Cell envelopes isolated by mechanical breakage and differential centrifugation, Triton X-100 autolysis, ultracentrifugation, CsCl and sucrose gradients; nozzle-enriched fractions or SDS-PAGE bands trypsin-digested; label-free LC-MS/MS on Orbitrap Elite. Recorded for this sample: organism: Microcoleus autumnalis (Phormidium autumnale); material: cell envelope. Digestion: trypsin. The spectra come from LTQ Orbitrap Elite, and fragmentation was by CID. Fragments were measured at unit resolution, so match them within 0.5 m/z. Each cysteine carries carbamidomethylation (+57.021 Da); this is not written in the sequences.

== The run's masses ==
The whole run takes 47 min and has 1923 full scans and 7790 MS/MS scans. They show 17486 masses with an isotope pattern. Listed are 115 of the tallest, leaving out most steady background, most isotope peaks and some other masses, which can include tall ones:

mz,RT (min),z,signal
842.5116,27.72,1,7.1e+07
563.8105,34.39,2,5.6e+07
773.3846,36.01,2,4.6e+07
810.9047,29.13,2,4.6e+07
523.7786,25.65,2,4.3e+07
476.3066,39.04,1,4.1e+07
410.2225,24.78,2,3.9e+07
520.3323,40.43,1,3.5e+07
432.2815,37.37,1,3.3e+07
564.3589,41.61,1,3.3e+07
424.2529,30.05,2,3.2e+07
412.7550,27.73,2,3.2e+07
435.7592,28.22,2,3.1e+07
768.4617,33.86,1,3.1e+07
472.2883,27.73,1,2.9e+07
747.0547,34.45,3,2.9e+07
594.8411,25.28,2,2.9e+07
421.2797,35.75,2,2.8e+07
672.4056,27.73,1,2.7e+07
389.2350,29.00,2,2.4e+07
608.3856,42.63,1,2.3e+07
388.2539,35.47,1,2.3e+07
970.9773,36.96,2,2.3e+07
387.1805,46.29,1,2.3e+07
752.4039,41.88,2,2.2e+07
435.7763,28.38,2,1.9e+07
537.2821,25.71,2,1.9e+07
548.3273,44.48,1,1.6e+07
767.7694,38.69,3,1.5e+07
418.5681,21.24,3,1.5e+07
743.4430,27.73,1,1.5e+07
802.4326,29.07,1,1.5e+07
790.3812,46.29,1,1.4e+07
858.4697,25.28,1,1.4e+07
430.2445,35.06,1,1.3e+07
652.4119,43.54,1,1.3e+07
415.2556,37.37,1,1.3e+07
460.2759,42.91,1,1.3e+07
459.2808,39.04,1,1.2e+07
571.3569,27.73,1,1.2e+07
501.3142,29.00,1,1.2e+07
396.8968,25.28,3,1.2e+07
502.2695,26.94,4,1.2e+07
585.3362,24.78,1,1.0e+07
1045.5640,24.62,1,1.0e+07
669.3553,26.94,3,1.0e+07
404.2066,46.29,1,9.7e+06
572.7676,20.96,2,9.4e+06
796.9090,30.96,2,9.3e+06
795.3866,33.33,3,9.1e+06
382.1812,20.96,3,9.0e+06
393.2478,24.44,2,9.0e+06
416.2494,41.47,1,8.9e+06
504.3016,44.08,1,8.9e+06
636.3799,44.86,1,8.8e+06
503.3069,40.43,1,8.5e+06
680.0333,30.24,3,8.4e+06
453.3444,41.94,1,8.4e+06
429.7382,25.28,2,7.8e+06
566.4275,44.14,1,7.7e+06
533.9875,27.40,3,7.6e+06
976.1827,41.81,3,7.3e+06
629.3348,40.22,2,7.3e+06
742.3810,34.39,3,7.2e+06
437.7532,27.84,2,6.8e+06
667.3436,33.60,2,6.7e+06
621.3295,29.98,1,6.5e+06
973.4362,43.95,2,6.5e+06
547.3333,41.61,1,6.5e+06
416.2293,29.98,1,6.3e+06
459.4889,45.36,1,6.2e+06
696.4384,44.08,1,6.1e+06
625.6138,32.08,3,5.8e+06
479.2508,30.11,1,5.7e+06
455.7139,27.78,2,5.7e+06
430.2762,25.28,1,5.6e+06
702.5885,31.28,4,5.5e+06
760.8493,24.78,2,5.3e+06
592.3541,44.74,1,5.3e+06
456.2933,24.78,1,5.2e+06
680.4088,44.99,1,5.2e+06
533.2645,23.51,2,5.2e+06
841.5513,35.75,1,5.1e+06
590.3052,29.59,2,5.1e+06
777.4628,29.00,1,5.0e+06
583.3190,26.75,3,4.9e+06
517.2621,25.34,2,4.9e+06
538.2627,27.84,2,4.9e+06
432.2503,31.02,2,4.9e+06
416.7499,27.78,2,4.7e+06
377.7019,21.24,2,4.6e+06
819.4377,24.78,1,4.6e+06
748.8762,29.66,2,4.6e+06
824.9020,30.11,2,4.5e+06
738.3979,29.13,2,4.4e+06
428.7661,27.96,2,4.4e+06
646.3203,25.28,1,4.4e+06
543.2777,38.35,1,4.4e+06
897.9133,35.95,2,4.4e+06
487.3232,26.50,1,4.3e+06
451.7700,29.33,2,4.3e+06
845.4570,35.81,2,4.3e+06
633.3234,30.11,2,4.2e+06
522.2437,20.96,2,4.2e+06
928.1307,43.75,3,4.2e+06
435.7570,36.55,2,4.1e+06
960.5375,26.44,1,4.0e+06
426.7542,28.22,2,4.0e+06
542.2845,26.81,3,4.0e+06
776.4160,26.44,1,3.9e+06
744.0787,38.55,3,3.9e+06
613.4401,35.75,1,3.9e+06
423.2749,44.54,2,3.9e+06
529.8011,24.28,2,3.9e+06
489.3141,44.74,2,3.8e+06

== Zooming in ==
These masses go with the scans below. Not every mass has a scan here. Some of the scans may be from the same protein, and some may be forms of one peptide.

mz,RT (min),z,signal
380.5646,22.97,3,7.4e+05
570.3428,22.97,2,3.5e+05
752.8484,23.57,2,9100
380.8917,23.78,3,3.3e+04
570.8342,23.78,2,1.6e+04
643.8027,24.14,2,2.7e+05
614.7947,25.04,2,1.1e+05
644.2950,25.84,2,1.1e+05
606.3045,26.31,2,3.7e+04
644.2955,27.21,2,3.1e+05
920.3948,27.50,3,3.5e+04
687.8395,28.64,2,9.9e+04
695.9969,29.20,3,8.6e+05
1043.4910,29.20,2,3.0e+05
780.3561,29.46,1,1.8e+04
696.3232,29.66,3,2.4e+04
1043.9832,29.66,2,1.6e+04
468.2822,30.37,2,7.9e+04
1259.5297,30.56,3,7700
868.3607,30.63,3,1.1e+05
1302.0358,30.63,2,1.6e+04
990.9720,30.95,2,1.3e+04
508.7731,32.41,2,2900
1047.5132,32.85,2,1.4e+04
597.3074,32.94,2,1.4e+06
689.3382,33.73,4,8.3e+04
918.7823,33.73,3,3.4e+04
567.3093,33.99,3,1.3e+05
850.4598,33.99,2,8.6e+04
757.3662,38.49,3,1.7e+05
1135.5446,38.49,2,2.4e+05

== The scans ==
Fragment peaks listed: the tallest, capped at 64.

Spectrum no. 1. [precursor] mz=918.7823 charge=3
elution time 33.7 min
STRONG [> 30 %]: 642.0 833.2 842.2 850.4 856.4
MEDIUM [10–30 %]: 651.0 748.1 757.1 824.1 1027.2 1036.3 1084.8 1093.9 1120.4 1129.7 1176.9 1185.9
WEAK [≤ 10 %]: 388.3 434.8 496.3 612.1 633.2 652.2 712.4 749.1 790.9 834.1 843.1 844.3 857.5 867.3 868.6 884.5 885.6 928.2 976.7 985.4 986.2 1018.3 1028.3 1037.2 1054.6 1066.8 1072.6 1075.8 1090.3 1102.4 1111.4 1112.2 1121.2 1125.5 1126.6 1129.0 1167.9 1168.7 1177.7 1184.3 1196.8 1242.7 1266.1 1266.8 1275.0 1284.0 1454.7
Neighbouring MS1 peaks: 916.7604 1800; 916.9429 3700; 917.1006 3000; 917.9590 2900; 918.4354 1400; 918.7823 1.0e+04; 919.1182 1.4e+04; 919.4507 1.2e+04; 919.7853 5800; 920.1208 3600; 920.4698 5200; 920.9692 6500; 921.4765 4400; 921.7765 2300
Best match: TSPVLADTDGDGIPDGLEDLNRN(deam)GRR
Confidence: probable, 85%
Other possibilities: TSPVLADTDGDGIPDGLEDLN(deam)RNGRR (unlikely, 5%)
Source protein: Lipoprotein (MXAN_0962, Q1DDQ0, Myxococcus xanthus)
Assigned peaks for the leading candidate:
y3	388.3
y11^2	651.0
y13^2	757.1
y23^3	824.1
y15-H2O^2	833.2
y15^2	842.2
y24^3	856.4
y17^2	928.2
y19-H2O^2	1027.2
y19^2	1036.3
b11-H2O	1054.6
b11	1072.6
y20-H2O^2	1084.8
y20^2	1093.9
b12-H2O	1111.4
b12-H2O isotope	1112.2
y21-H2O^2 or y21-NH3^2	1120.4
y21^2	1129.0
y22-H2O^2 or y22-NH3^2	1176.9
b23^2	1184.3
y22^2	1185.9
b13	1242.7
b15	1454.7

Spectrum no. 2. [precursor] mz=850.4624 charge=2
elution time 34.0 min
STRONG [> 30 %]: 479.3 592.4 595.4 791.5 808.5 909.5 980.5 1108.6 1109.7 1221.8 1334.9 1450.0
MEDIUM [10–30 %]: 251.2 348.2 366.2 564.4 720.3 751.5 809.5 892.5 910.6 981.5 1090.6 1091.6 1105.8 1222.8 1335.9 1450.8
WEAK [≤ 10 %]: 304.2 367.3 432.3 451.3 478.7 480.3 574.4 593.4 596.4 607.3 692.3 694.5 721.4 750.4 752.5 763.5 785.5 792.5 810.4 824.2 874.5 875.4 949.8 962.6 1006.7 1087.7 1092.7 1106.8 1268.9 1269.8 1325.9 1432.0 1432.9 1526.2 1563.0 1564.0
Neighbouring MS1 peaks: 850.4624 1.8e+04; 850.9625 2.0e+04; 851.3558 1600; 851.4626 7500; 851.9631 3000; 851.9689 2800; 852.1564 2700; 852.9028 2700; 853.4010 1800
Best match: HLDIIQATGGVYGSIR
Confidence: confident, 99%
Other possibilities: nothing close
Source protein: Lipoprotein (MXAN_0962, Q1DDQ0, Myxococcus xanthus)
Assigned peaks:
b2	251.2
b3-H2O	348.2
b3	366.2
b3 isotope	367.3
y4	432.3
a4	451.3
b4	479.3
b4 isotope	480.3
a5	564.4
b5-H2O	574.4
b5	592.4
b5 isotope	593.4
y5	595.4
y5 isotope	596.4
a6	692.3
y6	694.5
b6	720.3
b6 isotope	721.4
y7	751.5
y7 isotope	752.5
a7	763.5
b7	791.5
b7 isotope	792.5
y8	808.5
y8 isotope	809.5
b8-H2O	874.5
b8	892.5
y9	909.5
y9 isotope	910.6
y10-H2O	962.6
y10	980.5
y10 isotope	981.5
b10	1006.7
b11-H2O	1087.7
y11-H2O	1090.6
y11-NH3	1091.6
y11-NH3 isotope	1092.7
b11	1105.8
b11 isotope	1106.8
y11	1108.6
y11 isotope	1109.7
y12	1221.8
y12 isotope	1222.8
b12	1268.9
b12 isotope	1269.8
b13	1325.9
y13	1334.9
y13 isotope	1335.9
y14-NH3	1432.9
y14	1450.0
y14 isotope	1450.8
y15	1563.0
y15 isotope	1564.0

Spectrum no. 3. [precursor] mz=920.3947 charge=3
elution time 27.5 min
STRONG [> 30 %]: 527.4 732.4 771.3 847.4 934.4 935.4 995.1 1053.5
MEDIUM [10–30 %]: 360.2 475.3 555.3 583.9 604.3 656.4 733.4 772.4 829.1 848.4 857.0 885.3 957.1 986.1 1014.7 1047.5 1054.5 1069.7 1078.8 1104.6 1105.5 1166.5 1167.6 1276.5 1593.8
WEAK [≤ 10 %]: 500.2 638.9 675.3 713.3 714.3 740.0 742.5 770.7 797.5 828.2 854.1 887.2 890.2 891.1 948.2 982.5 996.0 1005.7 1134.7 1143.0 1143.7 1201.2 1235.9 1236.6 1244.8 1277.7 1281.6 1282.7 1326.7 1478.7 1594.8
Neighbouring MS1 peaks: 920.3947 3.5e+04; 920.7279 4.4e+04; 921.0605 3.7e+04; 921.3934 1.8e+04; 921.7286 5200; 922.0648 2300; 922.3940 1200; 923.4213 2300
Best match: RDPGETDPNAIDSDGDGLSDGAEDANR
Confidence: confident, 99%
Other possibilities: nothing close
Source protein: Lipoprotein (MXAN_0962, Q1DDQ0, Myxococcus xanthus)
Assigned peaks:
y3	360.2
y4	475.3
b10^2	527.4
b5	555.3
b11^2	583.9
y5	604.3
y13^2	638.9
b6	656.4
y6	675.3
y7-H2O	714.3
y7	732.4
y7 isotope	733.4
y15^2	740.0
b14^2	742.5
b15^2	770.7
b7	771.3
b7 isotope	772.4
y16^2	797.5
b16^2	828.2
y8	847.4
y8 isotope	848.4
y17^2	854.1
b17^2	857.0
y9	934.4
y9 isotope	935.4
b19-H2O^2	948.2
b19^2	957.1
b9	982.5
y20-H2O^2	986.1
y20^2	995.1
b20^2	1014.7
y10	1047.5
b10	1053.5
b10 isotope	1054.5
b22-H2O^2	1069.7
b22^2	1078.8
y11	1104.6
y11 isotope	1105.5
b23^2	1143.0
b11	1166.5
y25^2	1244.8
y13	1276.5
y13 isotope	1277.7
b12	1281.6
b12 isotope	1282.7
y15	1478.7

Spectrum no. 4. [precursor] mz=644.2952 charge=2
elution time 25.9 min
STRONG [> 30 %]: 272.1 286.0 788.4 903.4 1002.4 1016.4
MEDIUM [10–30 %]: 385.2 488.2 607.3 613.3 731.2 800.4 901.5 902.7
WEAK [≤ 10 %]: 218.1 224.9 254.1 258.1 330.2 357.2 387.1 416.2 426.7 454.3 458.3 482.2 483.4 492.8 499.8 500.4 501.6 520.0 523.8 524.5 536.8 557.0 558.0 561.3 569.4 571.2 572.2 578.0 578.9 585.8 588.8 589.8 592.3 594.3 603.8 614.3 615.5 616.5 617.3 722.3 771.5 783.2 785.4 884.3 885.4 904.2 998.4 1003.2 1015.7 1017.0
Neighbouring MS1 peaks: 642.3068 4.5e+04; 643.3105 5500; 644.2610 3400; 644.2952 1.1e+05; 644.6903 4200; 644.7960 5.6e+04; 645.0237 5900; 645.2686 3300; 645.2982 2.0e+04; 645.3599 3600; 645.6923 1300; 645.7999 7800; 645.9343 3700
Best match: N(deam)GIVDGNETDPR
Confidence: probable, 95%
Other possibilities: nothing close
Source protein: Lipoprotein (MXAN_0962, Q1DDQ0, Myxococcus xanthus)
Assigned peaks:
y2-H2O	254.1
a3	258.1
y2	272.1
b3	286.0
a4 or y6-H2O^2	357.2
b4	385.2
y3	387.1
b5-H2O	482.2
y4	488.2
y9-H2O^2	492.8
b5	500.4
y5	617.3
y6	731.2
y7	788.4
b8	800.4
b9-NH3	884.3
y8-H2O	885.4
b9	901.5
y8	903.4
y8 isotope	904.2
b10-H2O	998.4
y9	1002.4
b10	1016.4

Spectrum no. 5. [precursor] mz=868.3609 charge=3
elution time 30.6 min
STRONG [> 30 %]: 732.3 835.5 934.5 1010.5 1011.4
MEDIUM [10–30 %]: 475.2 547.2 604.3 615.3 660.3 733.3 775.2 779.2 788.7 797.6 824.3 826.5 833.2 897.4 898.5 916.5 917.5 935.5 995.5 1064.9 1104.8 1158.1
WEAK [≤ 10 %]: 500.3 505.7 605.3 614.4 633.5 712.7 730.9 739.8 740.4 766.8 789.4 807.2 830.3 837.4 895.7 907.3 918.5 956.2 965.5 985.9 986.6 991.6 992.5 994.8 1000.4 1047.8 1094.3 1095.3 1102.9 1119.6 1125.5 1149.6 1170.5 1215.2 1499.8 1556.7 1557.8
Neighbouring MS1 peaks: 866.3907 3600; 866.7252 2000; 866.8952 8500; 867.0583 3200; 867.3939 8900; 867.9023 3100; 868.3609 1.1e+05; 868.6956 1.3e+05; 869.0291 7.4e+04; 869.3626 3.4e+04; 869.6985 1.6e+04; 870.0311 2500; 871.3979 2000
Compared with scan 3, this peptide measures about 156.10 Da lighter. Shared peaks include scan 3's y4, y5, y7, y9, y15^2, y16^2 and y20^2. Shifted by that mass: scan 3's b6 to 500.3 (b5 here), b7 to 615.3 (b6 here), b10 to 897.4 (b9 here), b11 to 1010.5 (b10 here), b12 to 1125.5 (b11 here).
Best match: DPGETDPNAIDSDGDGLSDGAEDANR
Confidence: confident, 99%
Other possibilities: nothing close
Source protein: Lipoprotein (MXAN_0962, Q1DDQ0, Myxococcus xanthus)
Assigned peaks:
y4	475.2
b5	500.3
y5	604.3
y5 isotope	605.3
b6	615.3
y15-H2O^2	730.9
y7	732.3
y7 isotope	733.3
y15^2	739.8
b16^2	779.2
y16^2	797.6
b17-H2O^2 or b8	826.5
y8-NH3	830.3
b17^2	835.5
b9	897.4
b9 isotope	898.5
y9-H2O	916.5
y9-NH3	917.5
y9-NH3 isotope	918.5
y9	934.5
y9 isotope	935.5
b20-H2O^2	956.2
b21-H2O^2	991.6
b10-H2O	992.5
y20^2	994.8
b21^2	1000.4
b10	1010.5
b10 isotope	1011.4
b22^2	1064.9
b11	1125.5
b24^2	1158.1
b25^2	1215.2
b16	1556.7
b16 isotope	1557.8

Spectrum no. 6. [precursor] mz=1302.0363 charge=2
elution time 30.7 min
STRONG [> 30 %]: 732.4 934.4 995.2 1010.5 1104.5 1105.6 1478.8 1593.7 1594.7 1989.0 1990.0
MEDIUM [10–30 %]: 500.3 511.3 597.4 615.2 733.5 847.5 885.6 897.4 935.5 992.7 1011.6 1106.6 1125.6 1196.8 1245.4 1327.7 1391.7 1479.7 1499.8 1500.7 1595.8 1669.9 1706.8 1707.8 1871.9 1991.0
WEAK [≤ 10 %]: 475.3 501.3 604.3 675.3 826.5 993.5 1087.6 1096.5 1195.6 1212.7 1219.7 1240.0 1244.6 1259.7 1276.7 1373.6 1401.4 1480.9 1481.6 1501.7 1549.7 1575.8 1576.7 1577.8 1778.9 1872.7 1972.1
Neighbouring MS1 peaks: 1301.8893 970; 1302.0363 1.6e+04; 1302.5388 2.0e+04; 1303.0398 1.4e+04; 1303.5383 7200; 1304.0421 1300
Same neutral mass as scan 5, in a different charge state and at about the same time. Shared peaks include scan 5's b9, b10, b11, y4, y5, y7, y9 and y20^2.
Best match: DPGETDPNAIDSDGDGLSDGAEDANR
Confidence: confident, 99%
Other possibilities: nothing close
Source protein: Lipoprotein (MXAN_0962, Q1DDQ0, Myxococcus xanthus)
Assigned peaks:
y4	475.3
b5	500.3
b5 isotope	501.3
b6-H2O	597.4
y5	604.3
b6	615.2
y6	675.3
y7	732.4
y7 isotope	733.5
b8	826.5
y8	847.5
b9	897.4
y9	934.4
y9 isotope	935.5
b10-H2O	992.7
y20^2	995.2
b10	1010.5
b10 isotope	1011.6
y11-NH3	1087.6
y11	1104.5
y11 isotope	1105.6
b11	1125.6
b12-NH3	1195.6
b12	1212.7
y12	1219.7
y25^2	1244.6
y13-NH3	1259.7
y13	1276.7
b13	1327.7
y14-H2O	1373.6
y14	1391.7
y15	1478.8
y15 isotope	1479.7
b15-H2O	1481.6
b15	1499.8
b15 isotope	1500.7
y16-H2O	1575.8
y16	1593.7
y16 isotope	1594.7
b17	1669.9
y17	1706.8
y17 isotope	1707.8
b19	1871.9
b19 isotope	1872.7
y20	1989.0
y20 isotope	1990.0

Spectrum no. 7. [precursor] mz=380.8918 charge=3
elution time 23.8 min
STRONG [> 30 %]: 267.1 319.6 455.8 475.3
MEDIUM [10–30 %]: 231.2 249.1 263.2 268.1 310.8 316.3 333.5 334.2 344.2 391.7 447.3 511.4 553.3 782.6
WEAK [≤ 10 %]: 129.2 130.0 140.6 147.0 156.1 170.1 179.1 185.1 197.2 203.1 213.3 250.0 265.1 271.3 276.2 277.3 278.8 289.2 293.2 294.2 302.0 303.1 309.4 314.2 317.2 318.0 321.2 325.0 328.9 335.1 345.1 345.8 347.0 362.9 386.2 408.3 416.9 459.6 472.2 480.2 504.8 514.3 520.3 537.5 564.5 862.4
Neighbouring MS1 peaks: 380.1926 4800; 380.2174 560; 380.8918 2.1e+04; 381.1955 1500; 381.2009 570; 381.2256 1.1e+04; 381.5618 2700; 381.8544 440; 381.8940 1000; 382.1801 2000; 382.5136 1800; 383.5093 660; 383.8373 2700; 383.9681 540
Best match: TQ(deam)KPPIGASLK
Confidence: confident, 98%
Other possibilities: nothing close
Source protein: Lipoprotein (MXAN_0962, Q1DDQ0, Myxococcus xanthus)
Assigned peaks:
y1	147.0
a2	203.1
b2	231.2
b5^2	277.3
b6^2	333.5
y8^2	391.7
y9^2	455.8
y5	475.3
y10-H2O^2	511.4
b5	553.3
y8	782.6

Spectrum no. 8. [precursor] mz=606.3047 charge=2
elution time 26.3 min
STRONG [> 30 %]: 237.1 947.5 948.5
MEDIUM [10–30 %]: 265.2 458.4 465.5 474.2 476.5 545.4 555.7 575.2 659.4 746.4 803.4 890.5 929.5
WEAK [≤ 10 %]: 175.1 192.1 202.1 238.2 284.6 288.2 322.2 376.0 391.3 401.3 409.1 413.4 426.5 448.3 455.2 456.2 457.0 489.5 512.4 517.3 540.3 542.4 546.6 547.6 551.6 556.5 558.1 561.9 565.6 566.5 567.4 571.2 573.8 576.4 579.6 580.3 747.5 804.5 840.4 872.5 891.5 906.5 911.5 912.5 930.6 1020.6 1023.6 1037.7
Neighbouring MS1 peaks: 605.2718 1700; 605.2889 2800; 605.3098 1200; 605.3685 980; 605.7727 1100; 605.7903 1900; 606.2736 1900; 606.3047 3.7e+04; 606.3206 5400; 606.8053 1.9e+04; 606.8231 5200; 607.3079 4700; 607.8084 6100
Best match: TYGSGSNSGLLR
Confidence: confident, 99%
Other possibilities: nothing close
Source protein: Lipoprotein (MXAN_0962, Q1DDQ0, Myxococcus xanthus)
Assigned peaks:
y1	175.1
a2	237.1
b2	265.2
y2	288.2
b3	322.2
b4-H2O	391.3
y3	401.3
b4	409.1
b5-H2O	448.3
y4	458.4
y10-H2O^2	465.5
y10^2	474.2
y5	545.4
y5 isotope	546.6
y11^2	555.7
y6	659.4
y7	746.4
y7 isotope	747.5
y8	803.4
y8 isotope	804.5
y9-H2O	872.5
y9	890.5
y9 isotope	891.5
b10-H2O	906.5
y10-H2O	929.5
y10-H2O isotope	930.6
y10	947.5
y10 isotope	948.5

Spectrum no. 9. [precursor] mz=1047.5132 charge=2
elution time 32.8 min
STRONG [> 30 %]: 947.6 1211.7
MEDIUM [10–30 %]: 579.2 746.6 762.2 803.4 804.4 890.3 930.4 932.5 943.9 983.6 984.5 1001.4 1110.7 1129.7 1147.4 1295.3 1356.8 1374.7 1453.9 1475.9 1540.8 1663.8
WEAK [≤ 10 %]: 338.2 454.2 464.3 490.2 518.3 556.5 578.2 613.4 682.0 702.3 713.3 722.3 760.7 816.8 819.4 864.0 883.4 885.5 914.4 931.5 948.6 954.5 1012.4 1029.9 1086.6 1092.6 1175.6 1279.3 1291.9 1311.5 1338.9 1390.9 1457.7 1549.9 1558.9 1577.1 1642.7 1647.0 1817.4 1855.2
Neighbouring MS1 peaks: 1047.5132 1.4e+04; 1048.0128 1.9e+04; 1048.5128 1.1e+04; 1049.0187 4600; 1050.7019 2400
Compared with scan 8, the neutral mass is about 882.42 Da heavier. The peaks in common include scan 8's y7, y8, y9 and y10. Shifted by that mass: scan 8's b2 to 1147.4 (b10 here).
Best match: LAM(ox)VSTTYTYGSGSNSGLLR
Confidence: confident, 99%
Other possibilities: nothing close
Source protein: Lipoprotein (MXAN_0962, Q1DDQ0, Myxococcus xanthus)
Assigned peaks:
a5	490.2
b5	518.3
b7-H2O	702.3
y7	746.6
y8	803.4
y8 isotope	804.4
b8	883.4
y9	890.3
y10-NH3	930.4
y10-NH3 isotope	931.5
y10	947.6
y10 isotope	948.6
y11-H2O	1092.6
y11	1110.7
b10-H2O	1129.7
b10	1147.4
y12	1211.7
y13-H2O	1356.8
y13	1374.7
y14-H2O	1457.7
y14	1475.9
b15	1549.9
y15-H2O	1558.9
y16	1663.8

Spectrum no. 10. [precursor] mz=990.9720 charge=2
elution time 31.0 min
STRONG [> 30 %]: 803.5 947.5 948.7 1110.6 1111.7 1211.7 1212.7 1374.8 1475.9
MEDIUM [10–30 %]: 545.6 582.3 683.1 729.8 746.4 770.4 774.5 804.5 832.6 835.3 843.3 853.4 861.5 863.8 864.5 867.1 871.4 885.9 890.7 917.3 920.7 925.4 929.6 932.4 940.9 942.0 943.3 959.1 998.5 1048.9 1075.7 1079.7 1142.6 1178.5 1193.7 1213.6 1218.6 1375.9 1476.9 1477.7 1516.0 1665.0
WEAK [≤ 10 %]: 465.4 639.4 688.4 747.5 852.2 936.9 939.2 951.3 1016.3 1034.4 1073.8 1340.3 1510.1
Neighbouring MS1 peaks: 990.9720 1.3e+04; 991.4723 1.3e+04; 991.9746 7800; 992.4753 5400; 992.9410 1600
Against scan 9, this peptide measures about 113.08 Da lighter. Shared peaks include scan 9's y7, y8, y9, y10, y11, y12, y13 and y14. Shifted by that mass: that scan's b8 to 770.4 (b7 here), b10 to 1034.4 (b9 here).
Best match: AM(ox)VSTTYTYGSGSNSGLLR
Confidence: confident, 99%
Other possibilities: nothing close
Source protein: Lipoprotein (MXAN_0962, Q1DDQ0, Myxococcus xanthus)
Assigned peaks:
y5	545.6
y7	746.4
y7 isotope	747.5
b7	770.4
y8	803.5
y8 isotope	804.5
y16^2	832.6
a8	843.3
b8-H2O	853.4
b8	871.4
y9	890.7
y10-H2O	929.6
y10	947.5
y10 isotope	948.7
b9	1034.4
y11	1110.6
y11 isotope	1111.7
b11	1178.5
y12-H2O	1193.7
y12	1211.7
y12 isotope	1212.7
y13	1374.8
y13 isotope	1375.9
y14	1475.9
y14 isotope	1476.9

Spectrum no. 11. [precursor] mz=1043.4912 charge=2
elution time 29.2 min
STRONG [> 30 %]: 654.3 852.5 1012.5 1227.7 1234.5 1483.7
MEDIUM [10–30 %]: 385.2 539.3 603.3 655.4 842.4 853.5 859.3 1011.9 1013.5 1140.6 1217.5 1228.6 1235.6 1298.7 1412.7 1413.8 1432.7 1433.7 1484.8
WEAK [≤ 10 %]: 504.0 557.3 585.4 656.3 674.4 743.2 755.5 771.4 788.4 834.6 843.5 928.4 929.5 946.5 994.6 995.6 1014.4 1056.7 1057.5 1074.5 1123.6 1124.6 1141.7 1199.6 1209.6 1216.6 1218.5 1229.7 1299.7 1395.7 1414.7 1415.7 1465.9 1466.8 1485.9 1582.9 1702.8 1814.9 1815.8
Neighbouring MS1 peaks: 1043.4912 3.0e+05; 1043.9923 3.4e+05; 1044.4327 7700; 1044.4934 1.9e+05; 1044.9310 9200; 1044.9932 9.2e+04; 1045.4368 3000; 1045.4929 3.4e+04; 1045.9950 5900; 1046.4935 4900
Best match: VAM(ox)DAVANASQCPTPGDLPR
Confidence: confident, 99%
Other possibilities: nothing close
Source protein: Lipoprotein (MXAN_0962, Q1DDQ0, Myxococcus xanthus)
Assigned peaks:
y3	385.2
y5-H2O	539.3
y5	557.3
b6-H2O	585.4
b6	603.3
y6	654.3
y6 isotope	655.4
b7	674.4
y7	755.5
b8-NH3	771.4
b8	788.4
y8-H2O	834.6
b9-NH3	842.4
b9-NH3 isotope	843.5
y8	852.5
y8 isotope	853.5
b9	859.3
b10-H2O	928.4
b10-NH3	929.5
b10	946.5
y9-H2O	994.6
y9	1012.5
y9 isotope	1013.5
b11-NH3	1057.5
b11	1074.5
y10-NH3	1123.6
y10-NH3 isotope	1124.6
y10	1140.6
y10 isotope	1141.7
y11-H2O	1209.6
b12-H2O	1216.6
b12-NH3	1217.5
b12-NH3 isotope	1218.5
y11	1227.7
y11 isotope	1228.6
b12	1234.5
b12 isotope	1235.6
y12	1298.7
y12 isotope	1299.7
y13-NH3	1395.7
y13	1412.7
y13 isotope	1413.8
b14	1432.7
b14 isotope	1433.7
y14-H2O	1465.9
y14-NH3	1466.8
y14	1483.7
y14 isotope	1484.8
y15	1582.9
b18	1814.9
b18 isotope	1815.8

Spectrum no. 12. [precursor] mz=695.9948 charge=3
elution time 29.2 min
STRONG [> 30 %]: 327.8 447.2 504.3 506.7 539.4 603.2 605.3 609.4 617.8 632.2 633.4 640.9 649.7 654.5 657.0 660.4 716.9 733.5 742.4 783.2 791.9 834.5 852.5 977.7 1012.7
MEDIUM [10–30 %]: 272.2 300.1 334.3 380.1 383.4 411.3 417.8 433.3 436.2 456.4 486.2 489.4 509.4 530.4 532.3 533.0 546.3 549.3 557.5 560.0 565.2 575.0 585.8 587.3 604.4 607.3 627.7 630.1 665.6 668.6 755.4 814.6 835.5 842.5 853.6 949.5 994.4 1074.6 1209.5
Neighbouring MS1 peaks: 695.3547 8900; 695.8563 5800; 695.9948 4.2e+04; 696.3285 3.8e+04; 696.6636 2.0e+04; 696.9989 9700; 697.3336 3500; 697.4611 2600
Same neutral mass as scan 11, at another charge and at about the same time. Shared peaks include that scan's b6, b11, y5, y6, y7, y8 and y9.
Best match: VAM(ox)DAVANASQCPTPGDLPR
Confidence: confident, 99%
Other possibilities: nothing close
Source protein: Lipoprotein (MXAN_0962, Q1DDQ0, Myxococcus xanthus)
Assigned peaks:
y2	272.2
b3-H2O	300.1
y6^2	327.8
b4	433.3
b5-H2O	486.2
b5	504.3
y5	557.5
b6	603.2
b6 isotope	604.4
b12^2	617.8
y12^2	649.7
y6	654.5
b14^2	716.9
y14^2	742.4
y7	755.4
y15^2	791.9
b9-NH3 or b17-H2O^2	842.5
y8	852.5
y8 isotope	853.6
y19^2 or y9-H2O	994.4
y9	1012.7
b11	1074.6

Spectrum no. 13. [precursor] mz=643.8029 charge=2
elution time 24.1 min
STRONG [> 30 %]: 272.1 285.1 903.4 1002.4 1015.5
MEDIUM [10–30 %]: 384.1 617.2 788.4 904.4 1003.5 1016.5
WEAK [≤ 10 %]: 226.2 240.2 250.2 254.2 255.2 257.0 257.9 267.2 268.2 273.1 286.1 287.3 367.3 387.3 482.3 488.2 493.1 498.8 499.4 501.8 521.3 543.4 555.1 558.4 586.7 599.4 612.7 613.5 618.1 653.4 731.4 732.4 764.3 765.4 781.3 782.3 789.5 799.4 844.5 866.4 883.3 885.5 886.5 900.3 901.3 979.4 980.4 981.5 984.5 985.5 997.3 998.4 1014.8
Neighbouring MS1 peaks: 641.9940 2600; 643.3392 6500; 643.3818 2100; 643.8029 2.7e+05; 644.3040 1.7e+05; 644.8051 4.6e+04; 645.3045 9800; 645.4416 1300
Relative to scan 4, the neutral mass is about 0.98 Da lighter. Shared peaks include scan 4's y2, y3, y4, y5, y6, y7, y8 and y9.
Best match: NGIVDGNETDPR
Confidence: confident, 99%
Other possibilities: nothing close
Source protein: Lipoprotein (MXAN_0962, Q1DDQ0, Myxococcus xanthus)
Assigned peaks:
b3-H2O	267.2
b3-NH3	268.2
y2	272.1
b3	285.1
b4-NH3	367.3
b4	384.1
y3	387.3
y4	488.2
y10^2	558.4
y5	617.2
y5 isotope	618.1
y6	731.4
y6 isotope	732.4
b8-H2O	781.3
b8-NH3	782.3
y7	788.4
y7 isotope	789.5
b8	799.4
b9-NH3	883.3
y8-H2O	885.5
y8-H2O isotope	886.5
b9	900.3
b9 isotope	901.3
y8	903.4
y8 isotope	904.4
y9-H2O	984.5
y9-NH3	985.5
b10-NH3	998.4
y9	1002.4
y9 isotope	1003.5
b10	1015.5
b10 isotope	1016.5

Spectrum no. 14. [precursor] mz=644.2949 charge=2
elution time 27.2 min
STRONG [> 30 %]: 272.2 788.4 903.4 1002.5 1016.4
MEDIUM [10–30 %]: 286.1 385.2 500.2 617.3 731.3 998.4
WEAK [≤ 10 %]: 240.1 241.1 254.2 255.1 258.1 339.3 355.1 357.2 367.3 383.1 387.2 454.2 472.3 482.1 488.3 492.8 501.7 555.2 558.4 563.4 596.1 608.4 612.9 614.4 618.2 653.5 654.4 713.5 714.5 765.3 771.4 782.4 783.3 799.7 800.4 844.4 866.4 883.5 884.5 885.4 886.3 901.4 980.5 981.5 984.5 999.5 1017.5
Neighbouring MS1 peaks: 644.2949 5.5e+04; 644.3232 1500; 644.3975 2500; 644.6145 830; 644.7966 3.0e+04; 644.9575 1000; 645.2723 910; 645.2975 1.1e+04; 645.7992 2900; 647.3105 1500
The same precursor as scan 4. Recurring here: scan 4's y2, y3, y4, y5, y6, y7, y8 and y9.
Best match: N(deam)GIVDGNETDPR
Confidence: confident, 98%
Other possibilities: nothing close
Source protein: Lipoprotein (MXAN_0962, Q1DDQ0, Myxococcus xanthus)
Assigned peaks:
y2-H2O	254.2
a3	258.1
y2	272.2
b3	286.1
a4 or y6-H2O^2	357.2
b4	385.2
y3	387.2
a5	472.3
b5-H2O	482.1
y4	488.3
b5	500.2
y9^2	501.7
y10^2	558.4
y5	617.3
y5 isotope	618.2
b7-NH3	654.4
y6	731.3
b8-H2O	782.4
b8-NH3	783.3
y7	788.4
b8	800.4
b9-H2O	883.5
b9-NH3	884.5
b9	901.4
y8	903.4
b10-H2O	998.4
y9	1002.5
b10	1016.4
b10 isotope	1017.5

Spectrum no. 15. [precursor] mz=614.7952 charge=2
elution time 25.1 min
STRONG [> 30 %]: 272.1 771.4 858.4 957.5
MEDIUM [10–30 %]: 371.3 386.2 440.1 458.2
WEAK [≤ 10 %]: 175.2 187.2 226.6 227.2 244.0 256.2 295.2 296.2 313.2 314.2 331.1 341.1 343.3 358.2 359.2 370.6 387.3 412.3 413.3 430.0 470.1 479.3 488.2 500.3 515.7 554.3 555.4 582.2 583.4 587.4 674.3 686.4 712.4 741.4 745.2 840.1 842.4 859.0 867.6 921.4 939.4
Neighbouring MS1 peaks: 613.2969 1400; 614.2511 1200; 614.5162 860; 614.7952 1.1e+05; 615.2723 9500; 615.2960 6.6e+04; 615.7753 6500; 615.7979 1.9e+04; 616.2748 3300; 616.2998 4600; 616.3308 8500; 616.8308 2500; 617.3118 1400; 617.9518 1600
Best match: N(deam)GVVSPGETDPR
Confidence: confident, 98%
Other possibilities: nothing close
Source protein: Lipoprotein (MXAN_0962, Q1DDQ0, Myxococcus xanthus)
Assigned peaks:
a3	244.0
b3 or y2	272.1
a4	343.3
b4	371.3
y7^2	386.2
y8^2	430.0
b5-H2O	440.1
b5	458.2
y9^2	479.3
y4	488.2
y6	674.3
b8	741.4
y7	771.4
b9	842.4
y8	858.4
y9	957.5

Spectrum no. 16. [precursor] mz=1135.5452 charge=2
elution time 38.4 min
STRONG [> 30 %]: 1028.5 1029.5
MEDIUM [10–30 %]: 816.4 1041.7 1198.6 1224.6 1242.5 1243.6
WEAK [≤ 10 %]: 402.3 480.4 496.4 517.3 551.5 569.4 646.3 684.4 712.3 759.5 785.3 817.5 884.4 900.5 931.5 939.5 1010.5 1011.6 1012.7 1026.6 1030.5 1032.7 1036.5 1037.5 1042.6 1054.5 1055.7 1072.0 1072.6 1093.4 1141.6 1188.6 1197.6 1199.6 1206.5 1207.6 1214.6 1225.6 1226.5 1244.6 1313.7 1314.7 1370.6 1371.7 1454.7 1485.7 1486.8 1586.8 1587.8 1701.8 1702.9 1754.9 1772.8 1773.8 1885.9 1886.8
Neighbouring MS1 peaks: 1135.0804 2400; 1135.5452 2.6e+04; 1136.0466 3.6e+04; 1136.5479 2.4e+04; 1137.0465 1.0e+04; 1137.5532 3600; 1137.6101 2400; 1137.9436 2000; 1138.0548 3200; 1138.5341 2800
Against scan 1, this peptide measures about 484.25 Da lighter. Recurring here: scan 1's b11, b13 and b15.
Best match: TSPVLADTDGDGIPDGLEDLNR
Confidence: confident, 99%
Other possibilities: nothing close
Source protein: Lipoprotein (MXAN_0962, Q1DDQ0, Myxococcus xanthus)
Assigned peaks:
y3	402.3
y4	517.3
b6	569.4
y5	646.3
b7	684.4
y7	816.4
y7 isotope	817.5
b9	900.5
y8	931.5
y9-H2O	1010.5
y9	1028.5
y9 isotope	1029.5
y20-H2O^2	1032.7
y20^2	1041.7
b11-H2O	1054.5
b11-H2O isotope	1055.7
b11	1072.6
y11	1198.6
y11 isotope	1199.6
a13	1214.6
b13-H2O	1224.6
b13-H2O isotope	1225.6
b13	1242.5
b13 isotope	1243.6
y13	1370.6
y13 isotope	1371.7
b15	1454.7
y14	1485.7
y14 isotope	1486.8
y15	1586.8
y15 isotope	1587.8
y16	1701.8
y16 isotope	1702.9
y17	1772.8
y17 isotope	1773.8

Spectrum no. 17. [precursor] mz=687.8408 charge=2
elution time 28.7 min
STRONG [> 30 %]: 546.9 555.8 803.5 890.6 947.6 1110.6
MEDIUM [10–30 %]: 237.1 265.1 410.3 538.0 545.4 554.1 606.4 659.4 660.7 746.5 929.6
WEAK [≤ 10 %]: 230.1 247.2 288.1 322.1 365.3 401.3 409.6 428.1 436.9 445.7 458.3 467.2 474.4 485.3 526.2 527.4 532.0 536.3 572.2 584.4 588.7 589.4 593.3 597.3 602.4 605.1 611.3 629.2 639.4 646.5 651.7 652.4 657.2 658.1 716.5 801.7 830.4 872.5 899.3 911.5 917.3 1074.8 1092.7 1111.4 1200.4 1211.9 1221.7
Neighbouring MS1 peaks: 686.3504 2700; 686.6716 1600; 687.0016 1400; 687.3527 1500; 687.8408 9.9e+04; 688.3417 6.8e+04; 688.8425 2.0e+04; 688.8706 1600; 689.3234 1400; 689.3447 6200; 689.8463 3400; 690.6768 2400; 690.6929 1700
Compared with scan 8, this peptide measures about 163.07 Da heavier. Shared peaks include that scan's y5, y6, y7, y8, y9, y10, y10^2 and y11^2. Moved by the same mass: that scan's b2 to 428.1 (b3 here), b3 to 485.3 (b4 here), b4 to 572.2 (b5 here).
Best match: YTYGSGSNSGLLR
Confidence: probable, 90%
Other possibilities: nothing close
Source protein: Lipoprotein (MXAN_0962, Q1DDQ0, Myxococcus xanthus)
Assigned peaks:
a2	237.1
b2-H2O	247.2
b2	265.1
y2	288.1
y3	401.3
b3-H2O	410.3
b3	428.1
y9-H2O^2	436.9
y9^2	445.7
y4	458.3
b4-H2O	467.2
y10^2	474.4
b4	485.3
y5	545.4
y11-H2O^2	546.9
b5-H2O	554.1
y11^2	555.8
b5	572.2
y12-H2O^2	597.3
y12^2	606.4
b6-H2O	611.3
b6	629.2
y6	659.4
y7	746.5
y8	803.5
b8	830.4
y9-H2O	872.5
y9	890.6
b9	917.3
y10-H2O	929.6
y10	947.6
y11-H2O	1092.7
y11	1110.6
y11 isotope	1111.4

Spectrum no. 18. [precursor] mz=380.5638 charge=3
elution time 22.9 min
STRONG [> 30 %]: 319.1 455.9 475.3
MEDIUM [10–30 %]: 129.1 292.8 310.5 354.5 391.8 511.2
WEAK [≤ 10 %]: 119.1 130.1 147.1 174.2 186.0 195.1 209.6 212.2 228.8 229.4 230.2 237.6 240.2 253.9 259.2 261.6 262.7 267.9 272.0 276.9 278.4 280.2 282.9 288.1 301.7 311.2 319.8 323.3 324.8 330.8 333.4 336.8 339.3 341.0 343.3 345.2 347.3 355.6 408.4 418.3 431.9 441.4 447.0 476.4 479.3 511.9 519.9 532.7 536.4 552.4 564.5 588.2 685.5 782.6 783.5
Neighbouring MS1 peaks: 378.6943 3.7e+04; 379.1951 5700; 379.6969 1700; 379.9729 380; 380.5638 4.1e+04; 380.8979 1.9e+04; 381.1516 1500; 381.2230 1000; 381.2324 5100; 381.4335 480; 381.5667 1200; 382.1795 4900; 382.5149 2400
Relative to scan 7, the neutral mass is about 0.98 Da lighter. Shared peaks include scan 7's b5^2, b6^2, y1, y5, y8, y8^2 and y9^2.
Best match: TQKPPIGASLK
Confidence: confident, 99%
Other possibilities: nothing close
Source protein: Lipoprotein (MXAN_0962, Q1DDQ0, Myxococcus xanthus)
Assigned peaks:
y1	147.1
y3^2	174.2
b2-H2O	212.2
b2	230.2
b5^2	276.9
b6^2	333.4
y7^2	343.3
y3	347.3
y8^2	391.8
y9^2	455.9
y5	475.3
y5 isotope	476.4
y10-H2O^2 or y10-NH3^2	511.2
y10^2	519.9
b5	552.4
y7	685.5
y8	782.6
y8 isotope	783.5

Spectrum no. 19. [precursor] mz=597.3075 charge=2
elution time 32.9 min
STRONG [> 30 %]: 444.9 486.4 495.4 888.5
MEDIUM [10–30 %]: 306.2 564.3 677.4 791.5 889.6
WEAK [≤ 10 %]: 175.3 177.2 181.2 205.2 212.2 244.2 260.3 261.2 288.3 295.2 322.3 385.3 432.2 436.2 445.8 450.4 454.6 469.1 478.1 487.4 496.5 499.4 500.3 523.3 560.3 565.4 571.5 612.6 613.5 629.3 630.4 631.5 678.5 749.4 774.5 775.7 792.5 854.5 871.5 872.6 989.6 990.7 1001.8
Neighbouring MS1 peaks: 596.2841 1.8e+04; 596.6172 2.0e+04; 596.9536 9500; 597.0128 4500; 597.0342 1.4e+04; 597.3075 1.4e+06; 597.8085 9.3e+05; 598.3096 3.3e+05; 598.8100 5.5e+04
Best match: GFTPNINQFR
Confidence: confident, 99%
Other possibilities: nothing close
Source protein: Lipoprotein (MXAN_0962, Q1DDQ0, Myxococcus xanthus)
Assigned peaks:
a2	177.2
b2	205.2
b3	306.2
y2	322.3
y7^2	444.9
y3	450.4
y8-H2O^2	486.4
y8^2	495.4
b5-NH3	500.3
y4	564.3
y4 isotope	565.4
b6	630.4
b6 isotope	631.5
y5	677.4
y5 isotope	678.5
y6	791.5
y6 isotope	792.5
y7	888.5
y7 isotope	889.6
y8	989.6
y8 isotope	990.7

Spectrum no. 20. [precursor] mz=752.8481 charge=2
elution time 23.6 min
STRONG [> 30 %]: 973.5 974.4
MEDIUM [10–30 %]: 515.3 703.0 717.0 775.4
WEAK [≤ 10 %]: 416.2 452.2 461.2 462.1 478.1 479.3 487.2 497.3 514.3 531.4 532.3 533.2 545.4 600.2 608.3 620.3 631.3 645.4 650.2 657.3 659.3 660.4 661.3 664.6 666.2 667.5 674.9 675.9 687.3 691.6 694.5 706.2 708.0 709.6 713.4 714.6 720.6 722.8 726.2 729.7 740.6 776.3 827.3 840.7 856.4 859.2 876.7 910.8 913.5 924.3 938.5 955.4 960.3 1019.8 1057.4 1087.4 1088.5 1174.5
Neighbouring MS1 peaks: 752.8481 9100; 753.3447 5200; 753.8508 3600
Best match: VGSSSNPTN(deam)DEAGIR
Confidence: probable, 95%
Other possibilities: nothing close
Source protein: Lipoprotein (MXAN_0962, Q1DDQ0, Myxococcus xanthus)
Assigned peaks:
y4	416.2
y9^2	487.2
b6-H2O	514.3
b6-NH3	515.3
b6	532.3
y5	545.4
y6	660.4
b8-NH3	713.4
y7	775.4
y7 isotope	776.3
y9-H2O	955.4
b10	960.3
y9	973.5
y9 isotope	974.4
y11	1174.5

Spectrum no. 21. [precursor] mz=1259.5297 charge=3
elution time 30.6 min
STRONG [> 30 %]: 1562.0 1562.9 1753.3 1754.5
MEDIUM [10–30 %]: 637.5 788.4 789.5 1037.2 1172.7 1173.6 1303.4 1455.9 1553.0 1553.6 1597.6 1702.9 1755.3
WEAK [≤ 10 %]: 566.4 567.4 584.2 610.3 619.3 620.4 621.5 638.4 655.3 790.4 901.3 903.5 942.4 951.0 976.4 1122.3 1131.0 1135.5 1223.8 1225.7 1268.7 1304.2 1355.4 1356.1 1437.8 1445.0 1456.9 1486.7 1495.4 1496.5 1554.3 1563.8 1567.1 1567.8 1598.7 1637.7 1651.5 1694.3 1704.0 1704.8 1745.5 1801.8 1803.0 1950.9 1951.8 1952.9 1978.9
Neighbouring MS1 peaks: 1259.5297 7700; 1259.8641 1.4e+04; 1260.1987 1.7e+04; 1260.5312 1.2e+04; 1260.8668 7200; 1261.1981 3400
Best match: TGTNPLAPDSDGDTCSDGDEDVNRN(deam)GIVDGNETDPR
Confidence: likely, 80%
Other possibilities: TGTNPLAPDSDGDTCSDGDEDVN(deam)RNGIVDGNETDPR (unlikely, 5%)
Source protein: Lipoprotein (MXAN_0962, Q1DDQ0, Myxococcus xanthus)
Assigned peaks for the leading candidate:
b6-H2O	566.4
b6-NH3	567.4
b6	584.2
b7-H2O	637.5
b7-H2O isotope	638.4
b7	655.3
y7	788.4
y8	903.5
y17^2	951.0
y19^2	1037.2
y32^3	1135.5
y11	1172.7
y23^2	1268.7
b25^2	1303.4
b28^2	1437.8
y27^2	1455.9
b29^2	1495.4
y29-H2O^2 or y29-NH3^2	1553.0
y29^2	1562.0
y30^2	1597.6
b34^2	1753.3
b35^2	1801.8

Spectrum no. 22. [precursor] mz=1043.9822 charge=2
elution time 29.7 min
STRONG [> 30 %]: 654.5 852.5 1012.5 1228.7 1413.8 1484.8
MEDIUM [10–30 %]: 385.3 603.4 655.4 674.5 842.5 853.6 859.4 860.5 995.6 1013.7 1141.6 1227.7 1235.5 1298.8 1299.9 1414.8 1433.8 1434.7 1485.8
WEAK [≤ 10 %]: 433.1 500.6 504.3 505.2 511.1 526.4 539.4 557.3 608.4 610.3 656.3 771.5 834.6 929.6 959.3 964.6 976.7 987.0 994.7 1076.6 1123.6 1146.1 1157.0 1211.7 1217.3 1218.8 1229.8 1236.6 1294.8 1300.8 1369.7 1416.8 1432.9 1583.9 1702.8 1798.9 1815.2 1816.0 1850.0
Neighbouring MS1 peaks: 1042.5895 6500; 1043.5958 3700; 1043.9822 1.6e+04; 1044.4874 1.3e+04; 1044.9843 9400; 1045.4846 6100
Against scan 11, this peptide measures about 0.98 Da heavier. The peaks in common include that scan's b6, b7, b9, y3, y5, y6, y8 and y9.
Best match: VAM(ox)DAVANASQ(deam)CPTPGDLPR
Confidence: confident, 98%
Other possibilities: nothing close
Source protein: Lipoprotein (MXAN_0962, Q1DDQ0, Myxococcus xanthus)
Assigned peaks:
y3	385.3
b4	433.1
y4	500.6
b5	504.3
y5-H2O	539.4
y5	557.3
b6	603.4
y6	654.5
y6 isotope	655.4
b7	674.5
b8-NH3	771.5
y8-H2O	834.6
b9-NH3	842.5
y8	852.5
y8 isotope	853.6
b9	859.4
b10-NH3	929.6
y18^2	959.3
y9-NH3	995.6
y9	1012.5
y10-H2O	1123.6
y10	1141.6
y11-NH3	1211.7
y11	1228.7
y11 isotope	1229.8
b12	1235.5
b12 isotope	1236.6
y13	1413.8
y13 isotope	1414.8
b14-NH3	1416.8
b14	1433.8
b14 isotope	1434.7
y14	1484.8
y14 isotope	1485.8
y15	1583.9
b17	1702.8
b18-NH3	1798.9

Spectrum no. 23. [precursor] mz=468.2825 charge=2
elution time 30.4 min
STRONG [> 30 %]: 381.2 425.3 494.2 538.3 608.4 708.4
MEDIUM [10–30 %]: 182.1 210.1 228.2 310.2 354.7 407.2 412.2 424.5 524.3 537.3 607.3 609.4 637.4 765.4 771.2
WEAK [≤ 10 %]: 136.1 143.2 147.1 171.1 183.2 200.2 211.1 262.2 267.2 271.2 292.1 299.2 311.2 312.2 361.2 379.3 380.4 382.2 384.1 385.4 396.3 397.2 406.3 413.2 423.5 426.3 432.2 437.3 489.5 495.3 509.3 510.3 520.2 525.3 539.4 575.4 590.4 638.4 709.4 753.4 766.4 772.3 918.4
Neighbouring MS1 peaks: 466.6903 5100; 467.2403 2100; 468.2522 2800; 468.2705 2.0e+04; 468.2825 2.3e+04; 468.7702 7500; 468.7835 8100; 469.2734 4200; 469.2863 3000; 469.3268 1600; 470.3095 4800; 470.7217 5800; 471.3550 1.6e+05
Best match: QVTLIAYK
Confidence: confident, 99%
Other possibilities: nothing close
Source protein: Lipoprotein (MXAN_0962, Q1DDQ0, Myxococcus xanthus)
Assigned peaks:
immonium Y	136.1
y1	147.1
a2	200.2
b2-H2O	210.1
b2	228.2
y2-H2O	292.1
y2	310.2
b3-NH3	312.2
y6^2	354.7
y3	381.2
y3 isotope	382.2
b4-NH3	425.3
b4-NH3 isotope	426.3
y4	494.2
y4 isotope	495.3
b5-H2O	537.3
b5-NH3	538.3
b5-NH3 isotope	539.4
y5-NH3	590.4
y5	607.3
b6-H2O	608.4
y6	708.4
y6 isotope	709.4

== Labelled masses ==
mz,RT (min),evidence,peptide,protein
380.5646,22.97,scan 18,TQKPPIGASLK,Lipoprotein (Q1DDQ0)
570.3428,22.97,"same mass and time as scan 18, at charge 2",TQKPPIGASLK,Lipoprotein (Q1DDQ0)
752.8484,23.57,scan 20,VGSSSNPTN(deam)DEAGIR,Lipoprotein (Q1DDQ0)
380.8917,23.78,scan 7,TQ(deam)KPPIGASLK,Lipoprotein (Q1DDQ0)
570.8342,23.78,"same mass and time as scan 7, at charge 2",TQ(deam)KPPIGASLK,Lipoprotein (Q1DDQ0)
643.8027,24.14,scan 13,NGIVDGNETDPR,Lipoprotein (Q1DDQ0)
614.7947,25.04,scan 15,N(deam)GVVSPGETDPR,Lipoprotein (Q1DDQ0)
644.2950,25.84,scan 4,N(deam)GIVDGNETDPR,Lipoprotein (Q1DDQ0)
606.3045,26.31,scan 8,TYGSGSNSGLLR,Lipoprotein (Q1DDQ0)
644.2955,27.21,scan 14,N(deam)GIVDGNETDPR,Lipoprotein (Q1DDQ0)
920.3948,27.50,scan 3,RDPGETDPNAIDSDGDGLSDGAEDANR,Lipoprotein (Q1DDQ0)
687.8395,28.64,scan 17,YTYGSGSNSGLLR,Lipoprotein (Q1DDQ0)
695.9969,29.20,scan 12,VAM(ox)DAVANASQCPTPGDLPR,Lipoprotein (Q1DDQ0)
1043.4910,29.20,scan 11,VAM(ox)DAVANASQCPTPGDLPR,Lipoprotein (Q1DDQ0)
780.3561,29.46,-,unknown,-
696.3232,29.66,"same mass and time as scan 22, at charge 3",VAM(ox)DAVANASQ(deam)CPTPGDLPR,Lipoprotein (Q1DDQ0)
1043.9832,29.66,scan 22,VAM(ox)DAVANASQ(deam)CPTPGDLPR,Lipoprotein (Q1DDQ0)
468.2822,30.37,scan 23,QVTLIAYK,Lipoprotein (Q1DDQ0)
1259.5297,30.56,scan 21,TGTNPLAPDSDGDTCSDGDEDVNRN(deam)GIVDGNETDPR (site uncertain),Lipoprotein (Q1DDQ0)
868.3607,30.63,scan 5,DPGETDPNAIDSDGDGLSDGAEDANR,Lipoprotein (Q1DDQ0)
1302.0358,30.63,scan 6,DPGETDPNAIDSDGDGLSDGAEDANR,Lipoprotein (Q1DDQ0)
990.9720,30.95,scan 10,AM(ox)VSTTYTYGSGSNSGLLR,Lipoprotein (Q1DDQ0)
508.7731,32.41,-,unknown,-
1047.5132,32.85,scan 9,LAM(ox)VSTTYTYGSGSNSGLLR,Lipoprotein (Q1DDQ0)
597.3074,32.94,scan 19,GFTPNINQFR,Lipoprotein (Q1DDQ0)
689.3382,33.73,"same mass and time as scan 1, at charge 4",TSPVLADTDGDGIPDGLEDLNRN(deam)GRR (site uncertain),Lipoprotein (Q1DDQ0)
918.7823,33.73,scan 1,TSPVLADTDGDGIPDGLEDLNRN(deam)GRR (site uncertain),Lipoprotein (Q1DDQ0)
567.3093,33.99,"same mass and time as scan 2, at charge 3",HLDIIQATGGVYGSIR,Lipoprotein (Q1DDQ0)
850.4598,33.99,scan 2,HLDIIQATGGVYGSIR,Lipoprotein (Q1DDQ0)
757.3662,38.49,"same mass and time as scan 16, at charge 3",TSPVLADTDGDGIPDGLEDLNR,Lipoprotein (Q1DDQ0)
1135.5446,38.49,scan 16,TSPVLADTDGDGIPDGLEDLNR,Lipoprotein (Q1DDQ0)

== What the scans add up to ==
- Scans 1, 2, 3, 4, 5, 6, 7, 8, 9, 10, 11, 12, 13, 14, 15, 16, 17, 18, 19, 20, 21, 22 and 23: 17 peptides of Lipoprotein (MXAN_0962, Q1DDQ0, Myxococcus xanthus). These scans cover residues 145-208, 225-260, 494-501, 505-519, 688-717, 864-879 and 903-933 of its 1130 residues.